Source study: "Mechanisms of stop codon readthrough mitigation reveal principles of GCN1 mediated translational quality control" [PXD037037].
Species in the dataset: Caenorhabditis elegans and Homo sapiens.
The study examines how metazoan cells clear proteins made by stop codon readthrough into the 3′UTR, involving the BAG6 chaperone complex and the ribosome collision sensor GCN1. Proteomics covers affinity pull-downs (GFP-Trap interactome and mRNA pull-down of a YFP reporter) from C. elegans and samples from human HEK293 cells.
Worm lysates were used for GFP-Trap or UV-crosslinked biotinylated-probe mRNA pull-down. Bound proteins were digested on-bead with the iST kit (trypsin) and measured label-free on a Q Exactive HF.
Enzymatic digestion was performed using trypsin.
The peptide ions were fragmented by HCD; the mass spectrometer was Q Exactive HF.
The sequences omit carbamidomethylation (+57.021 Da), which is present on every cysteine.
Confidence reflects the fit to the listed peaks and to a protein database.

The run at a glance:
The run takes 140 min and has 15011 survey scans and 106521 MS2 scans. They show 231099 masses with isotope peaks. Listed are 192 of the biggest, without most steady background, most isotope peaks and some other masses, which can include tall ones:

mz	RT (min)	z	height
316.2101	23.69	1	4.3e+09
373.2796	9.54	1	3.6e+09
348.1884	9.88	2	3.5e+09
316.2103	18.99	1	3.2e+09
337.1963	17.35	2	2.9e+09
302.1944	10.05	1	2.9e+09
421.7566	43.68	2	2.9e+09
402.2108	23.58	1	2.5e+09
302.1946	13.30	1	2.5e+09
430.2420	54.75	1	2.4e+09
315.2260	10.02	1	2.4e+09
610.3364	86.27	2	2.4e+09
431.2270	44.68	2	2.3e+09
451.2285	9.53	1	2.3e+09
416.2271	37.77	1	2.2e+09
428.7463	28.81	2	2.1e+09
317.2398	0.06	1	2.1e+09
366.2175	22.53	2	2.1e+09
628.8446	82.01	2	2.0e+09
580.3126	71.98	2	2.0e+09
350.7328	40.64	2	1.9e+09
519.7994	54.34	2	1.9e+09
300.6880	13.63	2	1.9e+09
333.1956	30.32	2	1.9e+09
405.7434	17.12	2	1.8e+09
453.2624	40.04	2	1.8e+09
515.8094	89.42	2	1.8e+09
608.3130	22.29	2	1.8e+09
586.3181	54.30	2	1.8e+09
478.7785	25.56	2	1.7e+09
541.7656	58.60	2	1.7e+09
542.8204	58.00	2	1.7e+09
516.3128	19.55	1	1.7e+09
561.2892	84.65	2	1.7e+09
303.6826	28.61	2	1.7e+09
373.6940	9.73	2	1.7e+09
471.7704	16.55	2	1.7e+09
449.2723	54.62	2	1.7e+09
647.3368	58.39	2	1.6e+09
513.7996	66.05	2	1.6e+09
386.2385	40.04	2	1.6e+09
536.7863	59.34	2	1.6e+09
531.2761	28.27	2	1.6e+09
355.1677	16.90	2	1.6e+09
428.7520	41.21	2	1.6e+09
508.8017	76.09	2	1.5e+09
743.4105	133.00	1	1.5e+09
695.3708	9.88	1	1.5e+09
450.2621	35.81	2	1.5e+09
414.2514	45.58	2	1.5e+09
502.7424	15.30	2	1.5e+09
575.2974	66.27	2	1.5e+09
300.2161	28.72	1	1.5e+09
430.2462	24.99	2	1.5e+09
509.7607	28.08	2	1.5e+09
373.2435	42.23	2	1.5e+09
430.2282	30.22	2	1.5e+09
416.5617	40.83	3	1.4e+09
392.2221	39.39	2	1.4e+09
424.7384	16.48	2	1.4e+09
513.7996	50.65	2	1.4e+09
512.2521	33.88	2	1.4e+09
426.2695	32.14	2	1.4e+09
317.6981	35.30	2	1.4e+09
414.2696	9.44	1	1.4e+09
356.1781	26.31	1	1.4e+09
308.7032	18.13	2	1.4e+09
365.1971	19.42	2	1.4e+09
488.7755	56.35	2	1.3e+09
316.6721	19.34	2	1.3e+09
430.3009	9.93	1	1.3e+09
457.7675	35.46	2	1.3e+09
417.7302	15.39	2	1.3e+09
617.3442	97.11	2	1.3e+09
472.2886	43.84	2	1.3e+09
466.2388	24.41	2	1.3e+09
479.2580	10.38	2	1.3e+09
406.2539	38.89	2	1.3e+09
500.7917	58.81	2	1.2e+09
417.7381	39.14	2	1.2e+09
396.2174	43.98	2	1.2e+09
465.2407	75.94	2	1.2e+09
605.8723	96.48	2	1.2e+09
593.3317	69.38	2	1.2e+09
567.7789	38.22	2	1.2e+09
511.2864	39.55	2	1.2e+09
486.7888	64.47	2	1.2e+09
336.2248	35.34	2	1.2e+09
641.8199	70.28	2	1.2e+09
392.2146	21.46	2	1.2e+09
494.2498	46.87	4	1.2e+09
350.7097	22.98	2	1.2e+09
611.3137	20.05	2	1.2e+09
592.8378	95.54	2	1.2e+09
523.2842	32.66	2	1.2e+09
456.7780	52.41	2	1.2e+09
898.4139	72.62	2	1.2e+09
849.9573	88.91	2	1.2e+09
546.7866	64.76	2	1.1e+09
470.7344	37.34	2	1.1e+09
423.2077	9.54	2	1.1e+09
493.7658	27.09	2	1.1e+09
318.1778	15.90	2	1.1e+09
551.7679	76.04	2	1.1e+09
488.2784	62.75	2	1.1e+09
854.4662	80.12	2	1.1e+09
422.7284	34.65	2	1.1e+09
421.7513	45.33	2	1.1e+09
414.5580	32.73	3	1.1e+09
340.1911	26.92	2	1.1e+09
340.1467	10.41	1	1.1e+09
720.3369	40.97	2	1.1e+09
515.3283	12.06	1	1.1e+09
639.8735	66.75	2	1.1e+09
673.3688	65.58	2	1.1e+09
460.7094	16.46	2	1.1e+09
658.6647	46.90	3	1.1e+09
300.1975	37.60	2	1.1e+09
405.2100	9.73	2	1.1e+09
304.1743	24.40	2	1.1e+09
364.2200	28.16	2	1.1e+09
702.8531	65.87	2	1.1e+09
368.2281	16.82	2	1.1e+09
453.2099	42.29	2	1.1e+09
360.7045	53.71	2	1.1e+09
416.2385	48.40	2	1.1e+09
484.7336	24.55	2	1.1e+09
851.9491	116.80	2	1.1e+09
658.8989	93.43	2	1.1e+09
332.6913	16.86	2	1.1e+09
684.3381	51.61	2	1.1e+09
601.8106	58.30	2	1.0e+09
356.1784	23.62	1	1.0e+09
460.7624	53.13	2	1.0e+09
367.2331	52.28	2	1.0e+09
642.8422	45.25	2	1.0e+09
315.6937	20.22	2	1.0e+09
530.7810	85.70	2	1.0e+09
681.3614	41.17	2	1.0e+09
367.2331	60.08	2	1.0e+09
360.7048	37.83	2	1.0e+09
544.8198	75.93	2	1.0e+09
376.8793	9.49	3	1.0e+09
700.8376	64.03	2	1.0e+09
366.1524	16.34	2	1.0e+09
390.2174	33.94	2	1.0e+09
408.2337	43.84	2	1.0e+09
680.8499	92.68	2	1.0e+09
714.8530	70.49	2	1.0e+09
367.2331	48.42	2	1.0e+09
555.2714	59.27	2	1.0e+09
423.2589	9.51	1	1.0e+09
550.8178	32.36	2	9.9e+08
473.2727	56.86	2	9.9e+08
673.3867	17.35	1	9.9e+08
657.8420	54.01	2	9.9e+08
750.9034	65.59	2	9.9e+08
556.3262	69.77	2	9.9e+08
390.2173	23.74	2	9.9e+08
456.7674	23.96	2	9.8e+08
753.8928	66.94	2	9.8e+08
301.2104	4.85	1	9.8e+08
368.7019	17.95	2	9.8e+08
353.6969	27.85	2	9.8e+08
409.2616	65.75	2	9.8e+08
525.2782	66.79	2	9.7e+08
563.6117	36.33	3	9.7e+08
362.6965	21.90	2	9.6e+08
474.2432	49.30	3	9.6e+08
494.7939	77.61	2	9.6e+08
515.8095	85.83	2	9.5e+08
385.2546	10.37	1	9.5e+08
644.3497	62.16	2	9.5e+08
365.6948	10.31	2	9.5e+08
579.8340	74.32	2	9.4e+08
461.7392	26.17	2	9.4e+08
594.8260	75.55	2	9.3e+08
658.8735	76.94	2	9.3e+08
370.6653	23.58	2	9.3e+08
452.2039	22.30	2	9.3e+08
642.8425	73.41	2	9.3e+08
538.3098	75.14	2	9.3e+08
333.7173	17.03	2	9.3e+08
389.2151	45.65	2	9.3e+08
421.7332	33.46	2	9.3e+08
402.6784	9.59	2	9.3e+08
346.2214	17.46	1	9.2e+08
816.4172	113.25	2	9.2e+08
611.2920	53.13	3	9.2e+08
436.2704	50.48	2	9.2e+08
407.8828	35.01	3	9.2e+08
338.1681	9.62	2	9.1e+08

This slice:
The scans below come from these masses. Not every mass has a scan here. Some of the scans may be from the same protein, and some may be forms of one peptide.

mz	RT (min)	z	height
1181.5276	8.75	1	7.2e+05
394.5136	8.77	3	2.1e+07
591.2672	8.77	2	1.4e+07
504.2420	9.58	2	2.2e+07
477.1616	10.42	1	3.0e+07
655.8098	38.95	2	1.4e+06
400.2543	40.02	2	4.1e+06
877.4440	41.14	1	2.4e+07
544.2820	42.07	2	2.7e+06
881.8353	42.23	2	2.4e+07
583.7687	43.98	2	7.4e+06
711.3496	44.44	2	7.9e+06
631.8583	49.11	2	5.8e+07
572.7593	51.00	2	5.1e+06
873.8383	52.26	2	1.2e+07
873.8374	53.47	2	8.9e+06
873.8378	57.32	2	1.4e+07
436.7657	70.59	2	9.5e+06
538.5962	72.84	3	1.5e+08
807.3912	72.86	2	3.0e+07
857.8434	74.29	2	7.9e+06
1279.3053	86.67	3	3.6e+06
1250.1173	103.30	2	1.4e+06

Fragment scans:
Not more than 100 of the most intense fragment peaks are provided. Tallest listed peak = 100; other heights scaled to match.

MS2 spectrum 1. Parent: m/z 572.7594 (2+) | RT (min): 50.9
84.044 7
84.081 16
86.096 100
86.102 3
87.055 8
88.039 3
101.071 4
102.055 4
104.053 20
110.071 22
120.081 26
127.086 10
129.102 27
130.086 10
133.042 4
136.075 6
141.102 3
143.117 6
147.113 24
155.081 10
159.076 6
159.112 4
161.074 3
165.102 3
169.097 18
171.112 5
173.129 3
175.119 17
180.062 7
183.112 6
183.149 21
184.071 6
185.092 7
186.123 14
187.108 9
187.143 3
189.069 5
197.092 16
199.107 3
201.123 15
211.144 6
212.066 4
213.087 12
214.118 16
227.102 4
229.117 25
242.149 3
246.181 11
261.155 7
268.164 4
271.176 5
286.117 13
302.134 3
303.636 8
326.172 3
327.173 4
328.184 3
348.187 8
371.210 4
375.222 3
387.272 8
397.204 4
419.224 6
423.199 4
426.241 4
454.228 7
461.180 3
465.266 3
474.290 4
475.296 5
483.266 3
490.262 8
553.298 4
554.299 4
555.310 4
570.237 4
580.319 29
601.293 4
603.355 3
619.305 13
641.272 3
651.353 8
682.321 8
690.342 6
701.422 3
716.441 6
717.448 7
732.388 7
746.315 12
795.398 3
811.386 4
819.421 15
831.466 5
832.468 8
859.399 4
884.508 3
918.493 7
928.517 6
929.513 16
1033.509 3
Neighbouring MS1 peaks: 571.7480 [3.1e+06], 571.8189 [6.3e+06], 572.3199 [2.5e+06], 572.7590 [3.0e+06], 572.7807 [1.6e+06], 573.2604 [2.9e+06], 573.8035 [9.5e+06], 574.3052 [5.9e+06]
Proposed peptides: {"MGPLGLDHM(ox)AS": "40%"}
Protein: Heterogeneous nuclear ribonucleoprotein M (HNRNPM, P52272, Homo sapiens), if the peptide is right
Peak identities:
mz,ion
86.096,immonium L/I
88.039,y1-H2O
104.053,immonium M
110.071,immonium H
159.076,y2-H2O
161.074,a2
189.069,b2
268.164,internal-GPL
286.117,b3
423.199,internal-GLDH
461.180,y4
746.315,y7
795.398,y8-CH4SO
859.399,y8

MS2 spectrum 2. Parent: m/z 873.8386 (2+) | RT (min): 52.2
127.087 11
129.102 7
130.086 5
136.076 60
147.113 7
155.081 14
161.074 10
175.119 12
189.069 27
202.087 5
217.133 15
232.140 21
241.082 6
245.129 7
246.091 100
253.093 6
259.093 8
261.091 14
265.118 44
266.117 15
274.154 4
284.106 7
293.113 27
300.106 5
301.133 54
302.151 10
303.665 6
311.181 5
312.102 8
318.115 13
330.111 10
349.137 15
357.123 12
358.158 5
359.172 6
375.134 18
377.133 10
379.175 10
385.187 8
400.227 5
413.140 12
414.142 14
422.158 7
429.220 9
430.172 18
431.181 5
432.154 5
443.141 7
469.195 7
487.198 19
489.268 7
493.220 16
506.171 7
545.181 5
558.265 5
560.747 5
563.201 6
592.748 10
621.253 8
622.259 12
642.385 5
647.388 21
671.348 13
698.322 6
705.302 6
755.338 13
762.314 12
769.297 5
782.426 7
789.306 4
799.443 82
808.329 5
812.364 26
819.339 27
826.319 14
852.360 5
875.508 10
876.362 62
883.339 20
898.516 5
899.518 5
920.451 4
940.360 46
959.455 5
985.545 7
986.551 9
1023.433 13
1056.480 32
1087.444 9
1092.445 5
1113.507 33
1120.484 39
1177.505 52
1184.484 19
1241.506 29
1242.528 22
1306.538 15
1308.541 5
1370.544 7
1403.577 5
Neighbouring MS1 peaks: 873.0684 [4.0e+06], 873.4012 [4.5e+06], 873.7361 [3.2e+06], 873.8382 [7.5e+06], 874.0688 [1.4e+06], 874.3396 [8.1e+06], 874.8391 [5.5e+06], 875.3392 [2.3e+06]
Proposed peptides: {"MGGMEGPFGGGM(ox)ENM(ox)GR": "99%"}
Protein: Heterogeneous nuclear ribonucleoprotein M (HNRNPM, P52272, Homo sapiens)
Peak identities:
mz,ion
161.074,a2
175.119,y1
189.069,b2
232.140,y2
246.091,b3
302.151,internal-GPF
318.115,internal-GME
349.137,a4
359.172,internal-GPFG
375.134,internal-GGME
377.133,b4
379.175,y3
429.220,y4-CH4SO
493.220,y4
506.171,b5
545.181,b6-H2O
558.265,y5-CH4SO
560.747,y11-CH4SO 2+
563.201,b6
592.748,y11 2+
621.253,y12 2+
622.259,y5
705.302,y6-CH4SO
769.297,y6
789.306,b8-H2O
808.329,y16 2+
819.339,y8-CH4SO
826.319,y7
876.362,y9-CH4SO
883.339,y8
940.360,y9
1023.433,y10-CH4SO
1087.444,y10
1120.484,y11-CH4SO
1177.505,y12-CH4SO
1184.484,y11
1241.506,y12
1370.544,y13

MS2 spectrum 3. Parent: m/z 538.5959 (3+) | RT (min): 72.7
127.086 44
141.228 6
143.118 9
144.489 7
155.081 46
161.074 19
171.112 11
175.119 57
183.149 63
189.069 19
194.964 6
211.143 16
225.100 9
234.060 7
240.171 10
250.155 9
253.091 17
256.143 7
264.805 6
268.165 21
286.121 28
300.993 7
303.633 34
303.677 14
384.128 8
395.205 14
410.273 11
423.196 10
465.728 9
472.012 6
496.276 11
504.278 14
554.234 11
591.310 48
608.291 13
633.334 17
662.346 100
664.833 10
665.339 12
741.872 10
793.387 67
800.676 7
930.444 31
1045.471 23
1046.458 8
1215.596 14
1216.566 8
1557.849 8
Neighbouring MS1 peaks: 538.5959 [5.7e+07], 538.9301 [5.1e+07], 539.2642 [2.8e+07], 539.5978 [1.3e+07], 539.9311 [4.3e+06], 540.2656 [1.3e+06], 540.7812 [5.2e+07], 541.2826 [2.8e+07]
Proposed peptides: {"MGPLGLDHMASSIER": "99%"}
Protein: Heterogeneous nuclear ribonucleoprotein M (HNRNPM, P52272, Homo sapiens)
Peak identities:
mz,ion
127.086,internal-GP-CO
143.118,internal-LG-CO
155.081,internal-GP
161.074,a2
171.112,internal-LG
175.119,y1
183.149,internal-PL-CO
189.069,b2
211.143,internal-PL
225.100,internal-DH-CO
253.091,internal-DH
268.165,internal-GPL
286.121,b3
423.196,internal-GLDH
465.728,y8 2+
496.276,internal-PLGLD
504.278,y4
591.310,y5
608.291,y11 2+
633.334,internal-PLGLDH
662.346,y6
664.833,y12 2+
665.339,y12 2+ isotope
741.872,y14 2+
793.387,y7
930.444,y8
1045.471,y9

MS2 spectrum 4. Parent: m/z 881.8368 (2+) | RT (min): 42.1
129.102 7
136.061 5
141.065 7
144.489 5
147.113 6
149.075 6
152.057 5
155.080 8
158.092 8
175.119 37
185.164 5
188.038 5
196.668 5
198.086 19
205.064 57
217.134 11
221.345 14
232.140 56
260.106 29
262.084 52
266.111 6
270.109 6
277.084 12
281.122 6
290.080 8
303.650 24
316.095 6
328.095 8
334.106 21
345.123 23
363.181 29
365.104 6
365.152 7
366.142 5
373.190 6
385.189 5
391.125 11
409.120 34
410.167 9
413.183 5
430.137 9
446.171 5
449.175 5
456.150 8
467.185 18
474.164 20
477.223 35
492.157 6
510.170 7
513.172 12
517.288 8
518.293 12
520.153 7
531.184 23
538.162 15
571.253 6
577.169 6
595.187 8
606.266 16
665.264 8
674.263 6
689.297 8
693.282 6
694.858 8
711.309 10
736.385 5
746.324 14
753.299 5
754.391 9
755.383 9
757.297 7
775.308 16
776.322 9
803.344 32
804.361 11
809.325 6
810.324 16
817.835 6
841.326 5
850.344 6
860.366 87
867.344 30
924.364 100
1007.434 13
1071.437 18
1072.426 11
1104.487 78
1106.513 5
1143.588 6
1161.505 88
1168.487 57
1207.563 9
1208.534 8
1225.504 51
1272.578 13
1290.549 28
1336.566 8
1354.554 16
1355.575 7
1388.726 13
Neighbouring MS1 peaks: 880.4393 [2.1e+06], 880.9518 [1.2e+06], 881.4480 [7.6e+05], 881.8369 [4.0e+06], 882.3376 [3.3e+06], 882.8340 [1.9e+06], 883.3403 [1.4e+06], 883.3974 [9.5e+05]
Proposed peptides: {"MGGM(diox)EGPFGGGM(ox)ENMGR": "65%", "M(diox)GGMEGPFGGGM(ox)ENMGR": "20%"}
The fragments leave the site open.
Protein: Heterogeneous nuclear ribonucleoprotein M (HNRNPM, P52272, Homo sapiens)
Peak identities, taking the likeliest candidate:
mz,ion
158.092,y1-NH3
175.119,y1
232.140,y2
262.084,internal-GGM(ox)
316.095,internal-GM(ox)E-H2O
334.106,internal-GM(ox)E
363.181,y3
391.125,internal-M(ox)EN
409.120,b4
477.223,y4
510.170,a5
520.153,b5-H2O
538.162,b5
577.169,b6-H2O
595.187,b6
606.266,y5
746.324,y7-CH4SO
753.299,y6
803.344,y8-CH4SO
810.324,y7
860.366,y9-CH4SO
867.344,y8
924.364,y9
1007.434,y10-CH4SO
1071.437,y10
1104.487,y11-CH4SO
1161.505,y12-CH4SO
1168.487,y11
1225.504,y12
1290.549,y13-CH4SO
1354.554,y13

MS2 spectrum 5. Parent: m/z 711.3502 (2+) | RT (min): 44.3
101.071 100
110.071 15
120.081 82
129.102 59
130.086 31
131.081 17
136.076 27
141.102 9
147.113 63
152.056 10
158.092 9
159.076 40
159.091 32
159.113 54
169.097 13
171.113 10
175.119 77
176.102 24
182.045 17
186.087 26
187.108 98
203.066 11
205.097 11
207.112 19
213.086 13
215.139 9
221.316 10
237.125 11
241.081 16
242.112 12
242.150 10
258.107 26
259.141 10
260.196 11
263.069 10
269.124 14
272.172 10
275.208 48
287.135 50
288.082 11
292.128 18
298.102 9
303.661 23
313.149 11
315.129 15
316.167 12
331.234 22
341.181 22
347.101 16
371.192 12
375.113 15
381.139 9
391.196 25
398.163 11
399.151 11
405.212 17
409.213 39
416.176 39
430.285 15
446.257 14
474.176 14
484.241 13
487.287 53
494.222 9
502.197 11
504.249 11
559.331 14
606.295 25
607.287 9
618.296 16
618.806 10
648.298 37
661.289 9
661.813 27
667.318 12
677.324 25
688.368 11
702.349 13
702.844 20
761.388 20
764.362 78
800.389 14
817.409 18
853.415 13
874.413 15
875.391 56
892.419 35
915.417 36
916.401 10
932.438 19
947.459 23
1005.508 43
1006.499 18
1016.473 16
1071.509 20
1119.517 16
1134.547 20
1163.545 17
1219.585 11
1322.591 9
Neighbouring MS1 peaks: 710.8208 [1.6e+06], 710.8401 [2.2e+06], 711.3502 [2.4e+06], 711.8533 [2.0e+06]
Proposed peptides: {"VSFGVDEEERVR": "99%"}
Protein: MICOS complex subunit MIC25 (CHCHD6, Q9BRQ6, Homo sapiens)
Peak identities:
mz,ion
120.081,immonium F
158.092,y1-NH3
159.113,a2
169.097,b2-H2O
175.119,y1
187.108,b2
292.128,internal-SFG
316.167,b3-H2O
391.196,b4
409.213,y6 2+
430.285,y3
559.331,y4
618.296,y10 2+
661.813,y11 2+
688.368,y5
702.349,precursor-H2O 2+
702.844,precursor-NH3 2+
800.389,y6-NH3
817.409,y6
915.417,y7-NH3
932.438,y7
1071.509,y9-NH3
Probable co-eluting peptide: TGQELQSACDALK, charge 2, m/z 710.84; its peaks: y1 147.113, b2 159.076, y2 260.196, b3 287.135, y3 331.234, b4 416.176, y4 446.257, y6 677.324, y8 892.419

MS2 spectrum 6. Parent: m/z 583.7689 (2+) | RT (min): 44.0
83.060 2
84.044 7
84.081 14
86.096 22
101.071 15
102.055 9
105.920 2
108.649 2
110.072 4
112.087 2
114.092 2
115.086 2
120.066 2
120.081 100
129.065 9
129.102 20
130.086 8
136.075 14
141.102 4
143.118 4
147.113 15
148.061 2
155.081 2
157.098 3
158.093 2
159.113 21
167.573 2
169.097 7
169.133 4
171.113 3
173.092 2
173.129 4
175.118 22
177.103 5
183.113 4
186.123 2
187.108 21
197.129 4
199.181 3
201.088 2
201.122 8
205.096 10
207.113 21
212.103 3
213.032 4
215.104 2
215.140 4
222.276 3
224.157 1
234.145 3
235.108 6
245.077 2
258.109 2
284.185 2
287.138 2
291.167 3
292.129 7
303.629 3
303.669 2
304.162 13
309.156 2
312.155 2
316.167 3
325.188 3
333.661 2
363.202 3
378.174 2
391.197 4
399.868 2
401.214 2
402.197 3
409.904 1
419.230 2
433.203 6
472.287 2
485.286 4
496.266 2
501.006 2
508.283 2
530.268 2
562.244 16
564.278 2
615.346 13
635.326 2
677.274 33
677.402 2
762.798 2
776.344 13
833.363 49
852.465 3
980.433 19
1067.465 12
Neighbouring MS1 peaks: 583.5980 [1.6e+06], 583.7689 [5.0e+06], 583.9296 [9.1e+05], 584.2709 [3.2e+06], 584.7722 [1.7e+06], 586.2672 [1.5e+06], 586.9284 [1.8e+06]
Against scan 5, this peptide measures about 255.16 Da lighter. Shared peaks include scan 5's b2, b4 and y1. Shifted by that mass: scan 5's y4 to 304.162 (y2 here), y5 to 433.203 (y3 here), y6 to 562.244 (y4 here), y7 to 677.274 (y5 here).
Proposed peptides: {"VSFGVDEEER": "99%"}
Protein: MICOS complex subunit MIC25 (CHCHD6, Q9BRQ6, Homo sapiens)
Peak identities:
mz,ion
84.044,immonium E-H2O
102.055,immonium E
112.087,immonium R-NH3
120.081,immonium F
129.102,internal-GV-CO
157.098,internal-GV
158.093,y1-NH3
159.113,a2
169.097,b2-H2O
175.118,y1
177.103,internal-FG-CO
187.108,b2
205.096,internal-FG
207.113,internal-SF-CO
215.104,internal-VD
235.108,internal-SF
245.077,internal-DE
287.138,y2-NH3
292.129,internal-SFG
304.162,y2
316.167,b3-H2O
363.202,a4
391.197,b4
433.203,y3
562.244,y4
677.274,y5
776.344,y6
833.363,y7
980.433,y8
1067.465,y9

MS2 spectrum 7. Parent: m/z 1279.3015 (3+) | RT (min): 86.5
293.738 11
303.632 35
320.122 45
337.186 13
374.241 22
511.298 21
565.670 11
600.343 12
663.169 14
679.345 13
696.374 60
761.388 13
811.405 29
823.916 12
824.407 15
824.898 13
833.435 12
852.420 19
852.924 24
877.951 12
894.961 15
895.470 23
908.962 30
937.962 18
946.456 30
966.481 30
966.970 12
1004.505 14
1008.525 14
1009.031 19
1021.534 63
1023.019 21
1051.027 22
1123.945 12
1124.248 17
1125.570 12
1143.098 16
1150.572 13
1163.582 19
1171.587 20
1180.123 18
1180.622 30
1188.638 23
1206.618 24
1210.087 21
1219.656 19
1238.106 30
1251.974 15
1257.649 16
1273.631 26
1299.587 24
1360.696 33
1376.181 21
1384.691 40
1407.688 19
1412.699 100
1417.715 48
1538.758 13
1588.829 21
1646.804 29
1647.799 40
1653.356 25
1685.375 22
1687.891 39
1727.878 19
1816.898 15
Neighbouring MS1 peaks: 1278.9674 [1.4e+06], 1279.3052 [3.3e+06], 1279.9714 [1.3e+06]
Proposed peptides: {"GDFFPPERPQQLPHGLGGIGM(ox)GLGPGGQPIDANHLNK isolated at M+1": "65%"}
Protein: Heterogeneous nuclear ribonucleoprotein M (HNRNPM, P52272, Homo sapiens), if the peptide is right
Peak identities:
mz,ion
320.122,b3
374.241,y3
511.298,y4
679.345,y6-NH3
696.374,y6
811.405,y7
823.916,b14 2+
852.420,b15 2+
852.924,b15 2+ isotope
908.962,b16 2+
946.456,b8
1004.505,y9-NH3
1021.534,y9
1051.027,b20 2+
1163.582,y24 2+
1206.618,y11
1238.106,b24 2+
1299.587,b11
1360.696,y13
1384.691,a12
1407.688,b28 2+
1412.699,b12
1417.715,y14
1646.804,b14
1647.799,b14 isotope
1727.878,y18-CH4SO
1816.898,b16

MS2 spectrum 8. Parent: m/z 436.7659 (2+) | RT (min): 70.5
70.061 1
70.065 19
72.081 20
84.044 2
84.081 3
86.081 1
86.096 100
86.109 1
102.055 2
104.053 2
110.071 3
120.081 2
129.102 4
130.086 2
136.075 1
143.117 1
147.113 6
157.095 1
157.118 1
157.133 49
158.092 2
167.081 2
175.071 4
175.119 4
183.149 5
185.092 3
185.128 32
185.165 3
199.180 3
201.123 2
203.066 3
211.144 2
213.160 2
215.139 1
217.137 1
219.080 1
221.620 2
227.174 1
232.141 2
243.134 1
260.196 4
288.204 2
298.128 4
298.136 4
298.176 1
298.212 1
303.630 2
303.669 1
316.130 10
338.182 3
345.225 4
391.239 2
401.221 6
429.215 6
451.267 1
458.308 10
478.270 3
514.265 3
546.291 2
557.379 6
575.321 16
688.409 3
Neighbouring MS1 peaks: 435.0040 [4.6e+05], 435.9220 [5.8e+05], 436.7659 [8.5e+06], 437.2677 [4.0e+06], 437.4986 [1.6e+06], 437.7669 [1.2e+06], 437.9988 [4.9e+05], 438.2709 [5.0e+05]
Proposed peptides: {"ALLPSMIK": "99%"}
Protein: Dehydrogenase/reductase SDR family member 7B (DHRS7B, Q6IAN0, Homo sapiens)
Peak identities:
mz,ion
70.065,immonium P
84.081,immonium K-NH3
86.096,immonium L/I
104.053,immonium M
129.102,y1-H2O
130.086,y1-NH3
147.113,y1
157.095,internal-PS-CO
157.133,a2
167.081,internal-PS-H2O
183.149,internal-LP-CO
185.092,internal-PS
185.128,b2
199.180,internal-LL-CO
211.144,internal-LP
219.080,internal-SM
227.174,internal-LL
260.196,y2
298.176,internal-LPS
298.212,b3
316.130,internal-PSM
391.239,y3
429.215,internal-LPSM
478.270,y4
575.321,y5
688.409,y6

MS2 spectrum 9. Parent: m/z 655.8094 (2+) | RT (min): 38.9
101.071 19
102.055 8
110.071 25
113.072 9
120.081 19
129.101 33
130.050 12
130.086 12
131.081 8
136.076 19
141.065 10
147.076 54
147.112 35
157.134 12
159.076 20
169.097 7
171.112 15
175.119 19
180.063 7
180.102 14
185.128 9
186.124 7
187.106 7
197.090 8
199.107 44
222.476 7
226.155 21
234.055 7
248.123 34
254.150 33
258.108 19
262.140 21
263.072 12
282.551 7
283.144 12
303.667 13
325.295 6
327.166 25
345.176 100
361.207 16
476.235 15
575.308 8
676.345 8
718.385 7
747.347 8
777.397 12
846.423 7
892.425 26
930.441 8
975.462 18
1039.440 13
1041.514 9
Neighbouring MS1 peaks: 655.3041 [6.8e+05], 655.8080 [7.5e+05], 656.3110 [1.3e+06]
Proposed peptides: {"GTIM(ox)DTTVDVDK": "99%"}
Protein: Dehydrogenase/reductase SDR family member 7B (DHRS7B, Q6IAN0, Homo sapiens)
Peak identities:
mz,ion
129.101,y1-H2O
130.086,y1-NH3
131.081,a2
141.065,b2-H2O
147.112,y1
159.076,b2
254.150,b3-H2O
262.140,y2
361.207,y3
476.235,y4
575.308,y5
676.345,y6
777.397,y7
892.425,y8
975.462,y9-CH4SO

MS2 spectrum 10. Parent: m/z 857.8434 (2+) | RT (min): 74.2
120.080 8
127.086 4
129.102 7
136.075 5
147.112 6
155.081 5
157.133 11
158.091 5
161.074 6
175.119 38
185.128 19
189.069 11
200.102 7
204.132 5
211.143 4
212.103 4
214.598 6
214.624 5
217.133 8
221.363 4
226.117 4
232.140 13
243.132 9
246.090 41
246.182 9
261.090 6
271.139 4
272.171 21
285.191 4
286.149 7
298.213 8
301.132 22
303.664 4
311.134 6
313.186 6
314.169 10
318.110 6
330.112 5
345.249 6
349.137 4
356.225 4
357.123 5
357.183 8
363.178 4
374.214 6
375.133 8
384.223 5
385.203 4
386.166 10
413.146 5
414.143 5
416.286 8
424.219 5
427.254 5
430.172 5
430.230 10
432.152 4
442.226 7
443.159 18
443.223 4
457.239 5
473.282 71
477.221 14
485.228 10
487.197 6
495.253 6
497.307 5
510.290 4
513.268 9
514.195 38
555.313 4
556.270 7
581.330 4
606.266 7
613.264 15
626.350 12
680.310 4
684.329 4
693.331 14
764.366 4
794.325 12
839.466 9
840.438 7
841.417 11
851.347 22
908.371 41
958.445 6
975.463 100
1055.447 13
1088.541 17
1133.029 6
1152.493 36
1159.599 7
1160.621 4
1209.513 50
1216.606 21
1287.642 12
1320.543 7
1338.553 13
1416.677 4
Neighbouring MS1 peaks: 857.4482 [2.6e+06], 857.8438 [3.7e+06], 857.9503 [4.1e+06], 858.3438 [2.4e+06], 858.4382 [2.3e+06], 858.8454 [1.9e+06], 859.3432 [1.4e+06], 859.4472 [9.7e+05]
Compared with scan 2, the neutral mass is about 31.99 Da lighter. Recurring here: that scan's b2, b3, y1 and y2. Shifted by that mass: scan 2's y7 to 794.325, y8 to 851.347, y9 to 908.371, y10 to 1055.447, y11 to 1152.493.
Proposed peptides: {"MGGMEGPFGGGMENMGR": "99%"}
Protein: Heterogeneous nuclear ribonucleoprotein M (HNRNPM, P52272, Homo sapiens)
Peak identities:
mz,ion
120.080,immonium F
158.091,y1-NH3
161.074,a2
175.119,y1
189.069,b2
232.140,y2
246.090,b3
318.110,internal-GME
357.123,internal-MEN-H2O
363.178,y3
375.133,internal-MEN
432.152,internal-GMEN
477.221,y4
606.266,y5
794.325,y7
851.347,y8
908.371,y9
1055.447,y10
1152.493,y11
1209.513,y12
1320.543,y13-H2O
1338.553,y13

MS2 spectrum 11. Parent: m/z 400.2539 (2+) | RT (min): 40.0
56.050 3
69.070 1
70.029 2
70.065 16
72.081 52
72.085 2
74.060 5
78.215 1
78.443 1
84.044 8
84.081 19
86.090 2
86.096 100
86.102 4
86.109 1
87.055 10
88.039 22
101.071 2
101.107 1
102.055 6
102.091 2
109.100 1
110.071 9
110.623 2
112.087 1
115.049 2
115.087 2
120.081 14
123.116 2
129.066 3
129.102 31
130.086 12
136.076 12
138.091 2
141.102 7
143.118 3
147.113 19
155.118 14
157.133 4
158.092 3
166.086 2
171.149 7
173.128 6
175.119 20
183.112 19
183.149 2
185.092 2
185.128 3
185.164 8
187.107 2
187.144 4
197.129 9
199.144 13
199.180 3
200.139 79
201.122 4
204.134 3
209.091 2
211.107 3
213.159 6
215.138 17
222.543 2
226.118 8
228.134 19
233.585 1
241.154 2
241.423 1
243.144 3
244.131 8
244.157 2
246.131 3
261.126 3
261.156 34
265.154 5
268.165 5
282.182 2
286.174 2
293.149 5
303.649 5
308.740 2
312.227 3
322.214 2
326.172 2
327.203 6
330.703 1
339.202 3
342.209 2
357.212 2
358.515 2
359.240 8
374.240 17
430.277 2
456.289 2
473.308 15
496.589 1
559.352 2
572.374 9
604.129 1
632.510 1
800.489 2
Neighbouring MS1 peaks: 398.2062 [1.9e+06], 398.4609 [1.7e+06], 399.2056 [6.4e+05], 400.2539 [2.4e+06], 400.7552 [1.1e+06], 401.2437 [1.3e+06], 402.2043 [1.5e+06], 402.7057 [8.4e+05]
Proposed peptides: {"NLVVINK": "98%"}
Protein: Pseudouridylate synthase RPUSD4, mitochondrial (RPUSD4, Q96CM3, Homo sapiens)
Peak identities:
mz,ion
72.081,immonium V
84.081,immonium K-NH3
86.096,immonium L/I
87.055,a1
101.107,immonium K
129.102,y1-H2O
130.086,y1-NH3
147.113,y1
171.149,internal-VV-CO
185.164,internal-LV-CO
199.144,internal-VV
200.139,a2
211.107,b2-NH3
213.159,internal-LV
228.134,b2
243.144,y2-H2O
244.131,y2-NH3
261.156,y2
312.227,internal-LVV
327.203,b3
357.212,y3-NH3
374.240,y3
473.308,y4
572.374,y5

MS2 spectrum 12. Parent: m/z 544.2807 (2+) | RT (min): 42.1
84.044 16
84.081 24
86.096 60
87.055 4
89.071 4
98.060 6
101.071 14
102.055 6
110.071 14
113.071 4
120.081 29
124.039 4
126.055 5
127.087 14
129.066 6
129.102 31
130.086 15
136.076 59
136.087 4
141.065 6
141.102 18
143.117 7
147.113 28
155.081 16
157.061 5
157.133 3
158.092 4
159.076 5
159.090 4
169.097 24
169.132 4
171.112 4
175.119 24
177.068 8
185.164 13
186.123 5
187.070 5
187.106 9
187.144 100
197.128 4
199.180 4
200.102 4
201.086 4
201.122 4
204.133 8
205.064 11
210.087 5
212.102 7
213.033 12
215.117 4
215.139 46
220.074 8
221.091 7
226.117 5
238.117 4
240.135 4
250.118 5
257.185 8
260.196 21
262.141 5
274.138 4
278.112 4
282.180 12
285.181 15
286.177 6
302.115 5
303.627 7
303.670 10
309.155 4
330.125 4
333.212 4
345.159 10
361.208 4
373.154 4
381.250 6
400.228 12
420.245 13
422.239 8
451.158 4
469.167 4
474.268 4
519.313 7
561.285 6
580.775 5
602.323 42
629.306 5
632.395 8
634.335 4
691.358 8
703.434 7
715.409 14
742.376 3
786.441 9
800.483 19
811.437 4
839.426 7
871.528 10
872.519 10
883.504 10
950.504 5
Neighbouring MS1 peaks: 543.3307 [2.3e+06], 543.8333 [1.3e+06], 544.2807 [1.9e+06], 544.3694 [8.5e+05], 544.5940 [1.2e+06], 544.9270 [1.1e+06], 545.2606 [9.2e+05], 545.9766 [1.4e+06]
Proposed peptides: {"M(ox)GPALGAGIER": "80%"}
Protein: Heterogeneous nuclear ribonucleoprotein M (HNRNPM, P52272, Homo sapiens), if the peptide is right
Peak identities:
mz,ion
84.044,immonium E-H2O
86.096,immonium L/I
102.055,immonium E
141.065,b2-CH4SO
158.092,y1-NH3
175.119,y1
177.068,a2
205.064,b2
238.117,b3-CH4SO
302.115,b3
309.155,b4-CH4SO
345.159,a4
373.154,b4
422.239,b5-CH4SO
474.268,y4
602.323,y6
715.409,y7
786.441,y8
883.504,y9

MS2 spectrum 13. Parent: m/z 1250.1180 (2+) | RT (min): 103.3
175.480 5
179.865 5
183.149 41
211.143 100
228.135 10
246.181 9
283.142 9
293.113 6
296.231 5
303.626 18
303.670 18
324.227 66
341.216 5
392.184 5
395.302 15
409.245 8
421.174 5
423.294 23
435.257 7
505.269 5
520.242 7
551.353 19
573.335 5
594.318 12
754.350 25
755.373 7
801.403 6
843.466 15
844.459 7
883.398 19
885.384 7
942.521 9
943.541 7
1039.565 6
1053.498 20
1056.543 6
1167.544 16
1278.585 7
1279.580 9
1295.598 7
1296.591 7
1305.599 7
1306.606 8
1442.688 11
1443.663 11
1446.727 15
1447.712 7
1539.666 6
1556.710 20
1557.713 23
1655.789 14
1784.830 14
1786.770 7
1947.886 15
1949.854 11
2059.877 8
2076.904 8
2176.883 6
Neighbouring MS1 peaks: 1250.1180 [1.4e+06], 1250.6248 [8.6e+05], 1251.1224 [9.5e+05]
Proposed peptides: {"PLIVQYEVNFQNGIECGGAYVK isolated at M+1": "90%"}
Peak identities:
mz,ion
183.149,a2
211.143,b2
228.135,internal-VQ
246.181,y2
293.113,internal-YE
296.231,a3
324.227,b3
341.216,internal-IVQ
395.302,a4
409.245,y3
423.294,b4
520.242,internal-VQYE
551.353,b5
594.318,y6
754.350,y7
843.466,b7
883.398,y8
942.521,b8
1053.498,y10
1167.544,y11
1278.585,y12-NH3
1279.580,y12-NH3 isotope
1295.598,y12
1296.591,y12 isotope
1442.688,y13
1539.666,y14-NH3
1556.710,y14
1557.713,y14 isotope
1655.789,y15
1784.830,y16
1947.886,y17

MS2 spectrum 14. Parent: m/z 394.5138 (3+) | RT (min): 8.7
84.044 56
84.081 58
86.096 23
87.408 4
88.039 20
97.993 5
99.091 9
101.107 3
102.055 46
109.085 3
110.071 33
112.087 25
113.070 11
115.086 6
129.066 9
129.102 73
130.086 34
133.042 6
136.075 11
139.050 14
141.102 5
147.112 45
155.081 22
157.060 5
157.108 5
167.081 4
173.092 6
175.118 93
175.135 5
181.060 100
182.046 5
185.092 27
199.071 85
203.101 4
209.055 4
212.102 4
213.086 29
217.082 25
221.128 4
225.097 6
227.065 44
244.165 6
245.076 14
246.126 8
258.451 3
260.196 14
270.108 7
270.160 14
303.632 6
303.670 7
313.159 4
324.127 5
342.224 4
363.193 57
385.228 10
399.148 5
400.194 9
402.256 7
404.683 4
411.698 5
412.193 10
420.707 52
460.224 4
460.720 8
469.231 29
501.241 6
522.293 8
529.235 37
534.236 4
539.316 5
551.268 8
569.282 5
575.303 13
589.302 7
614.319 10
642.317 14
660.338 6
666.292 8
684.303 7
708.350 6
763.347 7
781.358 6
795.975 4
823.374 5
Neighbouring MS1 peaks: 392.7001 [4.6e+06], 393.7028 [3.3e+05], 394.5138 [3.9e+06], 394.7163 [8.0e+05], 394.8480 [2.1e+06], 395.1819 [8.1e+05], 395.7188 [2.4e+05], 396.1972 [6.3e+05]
Proposed peptides: {"EDPDGEHARR": "99%"}
Protein: Heterogeneous nuclear ribonucleoprotein M (HNRNPM, P52272, Homo sapiens)
Peak identities:
mz,ion
84.044,immonium E-H2O
88.039,immonium D
102.055,a1
110.071,immonium H
112.087,immonium R-NH3
157.108,y1-H2O
175.118,y1
217.082,a2
227.065,b2-H2O
245.076,b2
270.108,internal-PDG
270.160,y4 2+
313.159,y8 3+
324.127,internal-GEH
363.193,y6 2+
385.228,y3-NH3
399.148,internal-PDGE
402.256,y3
411.698,y7-H2O 2+
412.193,y7-NH3 2+
420.707,y7 2+
460.224,y8-H2O 2+
460.720,y8-NH3 2+
469.231,y8 2+
522.293,y4-NH3
539.316,y4
708.350,y6-NH3
823.374,y7-NH3

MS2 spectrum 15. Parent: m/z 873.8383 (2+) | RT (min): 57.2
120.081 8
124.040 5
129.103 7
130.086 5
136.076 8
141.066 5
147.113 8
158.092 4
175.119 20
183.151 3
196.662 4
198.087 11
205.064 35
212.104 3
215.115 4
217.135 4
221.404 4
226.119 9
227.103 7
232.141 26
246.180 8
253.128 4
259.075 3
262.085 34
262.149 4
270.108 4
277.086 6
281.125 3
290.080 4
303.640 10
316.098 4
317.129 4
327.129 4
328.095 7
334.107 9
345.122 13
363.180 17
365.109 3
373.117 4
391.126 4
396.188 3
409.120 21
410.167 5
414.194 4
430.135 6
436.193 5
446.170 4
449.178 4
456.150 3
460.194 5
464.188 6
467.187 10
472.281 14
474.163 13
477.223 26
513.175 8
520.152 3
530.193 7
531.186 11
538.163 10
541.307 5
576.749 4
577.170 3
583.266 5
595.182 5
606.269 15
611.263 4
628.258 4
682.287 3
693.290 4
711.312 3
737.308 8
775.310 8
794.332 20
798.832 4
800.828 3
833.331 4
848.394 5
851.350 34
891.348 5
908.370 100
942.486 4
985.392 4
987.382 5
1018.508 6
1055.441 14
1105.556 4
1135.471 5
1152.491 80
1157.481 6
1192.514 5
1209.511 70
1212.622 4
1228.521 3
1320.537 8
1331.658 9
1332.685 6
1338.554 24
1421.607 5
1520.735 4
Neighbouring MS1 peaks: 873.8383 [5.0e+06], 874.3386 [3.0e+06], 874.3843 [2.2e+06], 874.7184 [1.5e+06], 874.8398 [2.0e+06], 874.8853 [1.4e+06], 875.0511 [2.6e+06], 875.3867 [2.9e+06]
Relative to scan 10, the neutral mass is about 31.99 Da heavier. The peaks in common include that scan's y5, y7, y8, y9, y10, y11, y12 and y13.
Proposed peptides: {"M(ox)GGM(ox)EGPFGGGMENMGR": "99%"}
Protein: Heterogeneous nuclear ribonucleoprotein M (HNRNPM, P52272, Homo sapiens)
Peak identities:
mz,ion
120.081,immonium F
141.066,b2-CH4SO
158.092,y1-NH3
175.119,y1
198.087,b3-CH4SO
205.064,b2
215.115,y2-NH3
232.141,y2
259.075,internal-M(ox)E-H2O
262.085,b3
277.086,internal-M(ox)E
316.098,internal-GM(ox)E-H2O
334.107,internal-GM(ox)E
345.122,b4-CH4SO
363.180,y3
391.126,internal-GGM(ox)E
409.120,b4
460.194,y4-NH3
474.163,b5-CH4SO
477.223,y4
520.152,b5-H2O
531.186,b6-CH4SO
538.163,b5
576.749,y11 2+
577.170,b6-H2O
595.182,b6
606.269,y5
737.308,y6
775.310,b8-CH4SO
794.332,y7
833.331,y8-H2O
851.350,y8
891.348,y9-NH3
908.370,y9
1055.441,y10
1135.471,y11-NH3
1152.491,y11
1209.511,y12
1320.537,y13-H2O
1338.554,y13

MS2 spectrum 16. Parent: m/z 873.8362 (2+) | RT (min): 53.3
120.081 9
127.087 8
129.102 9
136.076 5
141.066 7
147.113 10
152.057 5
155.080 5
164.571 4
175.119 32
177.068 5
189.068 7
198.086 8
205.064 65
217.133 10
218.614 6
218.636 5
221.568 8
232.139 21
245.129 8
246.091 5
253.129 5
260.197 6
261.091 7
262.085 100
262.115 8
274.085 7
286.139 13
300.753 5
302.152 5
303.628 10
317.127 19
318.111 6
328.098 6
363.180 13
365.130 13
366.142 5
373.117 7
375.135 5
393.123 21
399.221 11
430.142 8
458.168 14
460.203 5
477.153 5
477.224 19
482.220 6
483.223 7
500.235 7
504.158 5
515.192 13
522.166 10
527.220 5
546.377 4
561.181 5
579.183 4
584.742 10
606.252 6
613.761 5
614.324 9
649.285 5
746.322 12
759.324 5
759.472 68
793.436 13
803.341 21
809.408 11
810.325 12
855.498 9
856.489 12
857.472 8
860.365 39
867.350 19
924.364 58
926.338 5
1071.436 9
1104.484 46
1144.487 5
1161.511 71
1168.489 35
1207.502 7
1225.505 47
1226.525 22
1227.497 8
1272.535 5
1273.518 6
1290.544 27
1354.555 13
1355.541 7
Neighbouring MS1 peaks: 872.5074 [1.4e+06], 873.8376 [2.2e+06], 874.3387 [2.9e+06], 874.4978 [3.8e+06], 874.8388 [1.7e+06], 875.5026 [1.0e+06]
Same precursor as scan 15, but 4 min earlier. A modification may sit on another residue here, which would move the fragments between the two sites. The peaks in common include that scan's b2, b3, y1, y2, y3 and y4.
Proposed peptides: {"M(ox)GGMEGPFGGGM(ox)ENMGR": "95%"}
Protein: Heterogeneous nuclear ribonucleoprotein M (HNRNPM, P52272, Homo sapiens)
Peak identities:
mz,ion
120.081,immonium F
127.087,internal-GP-CO
141.066,b2-CH4SO
155.080,internal-GP
175.119,y1
177.068,a2
189.068,internal-GM
198.086,b3-CH4SO
205.064,b2
217.133,internal-PF-CO
232.139,y2
245.129,internal-PF
246.091,internal-NM
261.091,internal-ME
262.085,b3
302.152,internal-GPF
318.111,internal-GME
363.180,y3
365.130,a4
375.135,internal-ENM
393.123,b4
458.168,b5-CH4SO
460.203,y4-NH3
477.224,y4
504.158,b5-H2O
515.192,b6-CH4SO
522.166,b5
527.220,y10-H2O 2+
561.181,b6-H2O
579.183,b6
584.742,y11 2+
746.322,y7-CH4SO
803.341,y8-CH4SO
810.325,y7
860.365,y9-CH4SO
867.350,y8
924.364,y9
1071.436,y10
1104.484,y11-CH4SO
1161.511,y12-CH4SO
1168.489,y11
1207.502,y12-H2O
1225.505,y12
1290.544,y13-CH4SO
1354.555,y13

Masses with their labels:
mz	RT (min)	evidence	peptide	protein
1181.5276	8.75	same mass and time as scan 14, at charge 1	EDPDGEHARR	HNRNPM
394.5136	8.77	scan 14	EDPDGEHARR	HNRNPM
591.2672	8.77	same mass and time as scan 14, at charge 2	EDPDGEHARR	HNRNPM
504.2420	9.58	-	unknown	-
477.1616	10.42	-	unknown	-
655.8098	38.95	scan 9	GTIM(ox)DTTVDVDK	DHRS7B
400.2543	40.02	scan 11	NLVVINK	RPUSD4
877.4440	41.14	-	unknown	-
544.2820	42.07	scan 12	M(ox)GPALGAGIER (uncertain)	HNRNPM, if the peptide is right
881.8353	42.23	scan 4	MGGM(diox)EGPFGGGM(ox)ENMGR (site uncertain)	HNRNPM
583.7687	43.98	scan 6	VSFGVDEEER	CHCHD6
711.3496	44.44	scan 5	VSFGVDEEERVR	CHCHD6
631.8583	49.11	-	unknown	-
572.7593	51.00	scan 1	MGPLGLDHM(ox)AS (only a guess)	HNRNPM, if the peptide is right
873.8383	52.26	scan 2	MGGMEGPFGGGM(ox)ENM(ox)GR	HNRNPM
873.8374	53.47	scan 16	M(ox)GGMEGPFGGGM(ox)ENMGR	HNRNPM
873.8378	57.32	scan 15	M(ox)GGM(ox)EGPFGGGMENMGR	HNRNPM
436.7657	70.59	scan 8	ALLPSMIK	DHRS7B
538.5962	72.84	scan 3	MGPLGLDHMASSIER	HNRNPM
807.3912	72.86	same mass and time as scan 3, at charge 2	MGPLGLDHMASSIER	HNRNPM
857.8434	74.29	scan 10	MGGMEGPFGGGMENMGR	HNRNPM
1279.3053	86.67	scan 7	GDFFPPERPQQLPHGLGGIGM(ox)GLGPGGQPIDANHLNK isolated at M+1 (uncertain)	HNRNPM, if the peptide is right
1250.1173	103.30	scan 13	PLIVQYEVNFQNGIECGGAYVK isolated at M+1	-

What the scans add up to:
- Scans 2, 3, 4, 10, 14, 15 and 16: 3 peptides of Heterogeneous nuclear ribonucleoprotein M (HNRNPM, P52272, Homo sapiens). These scans cover residues 146-155, 346-362 and 457-471 of its 730 residues. Scans 1, 7 and 12 may belong here too.
- Scans 5 and 6: 2 peptides of MICOS complex subunit MIC25 (CHCHD6, Q9BRQ6, Homo sapiens). These scans cover residues 12-23 of its 235 residues.
- Scans 8 and 9: 2 peptides of Dehydrogenase/reductase SDR family member 7B (DHRS7B, Q6IAN0, Homo sapiens). These scans cover residues 149-160 and 176-183 of its 325 residues.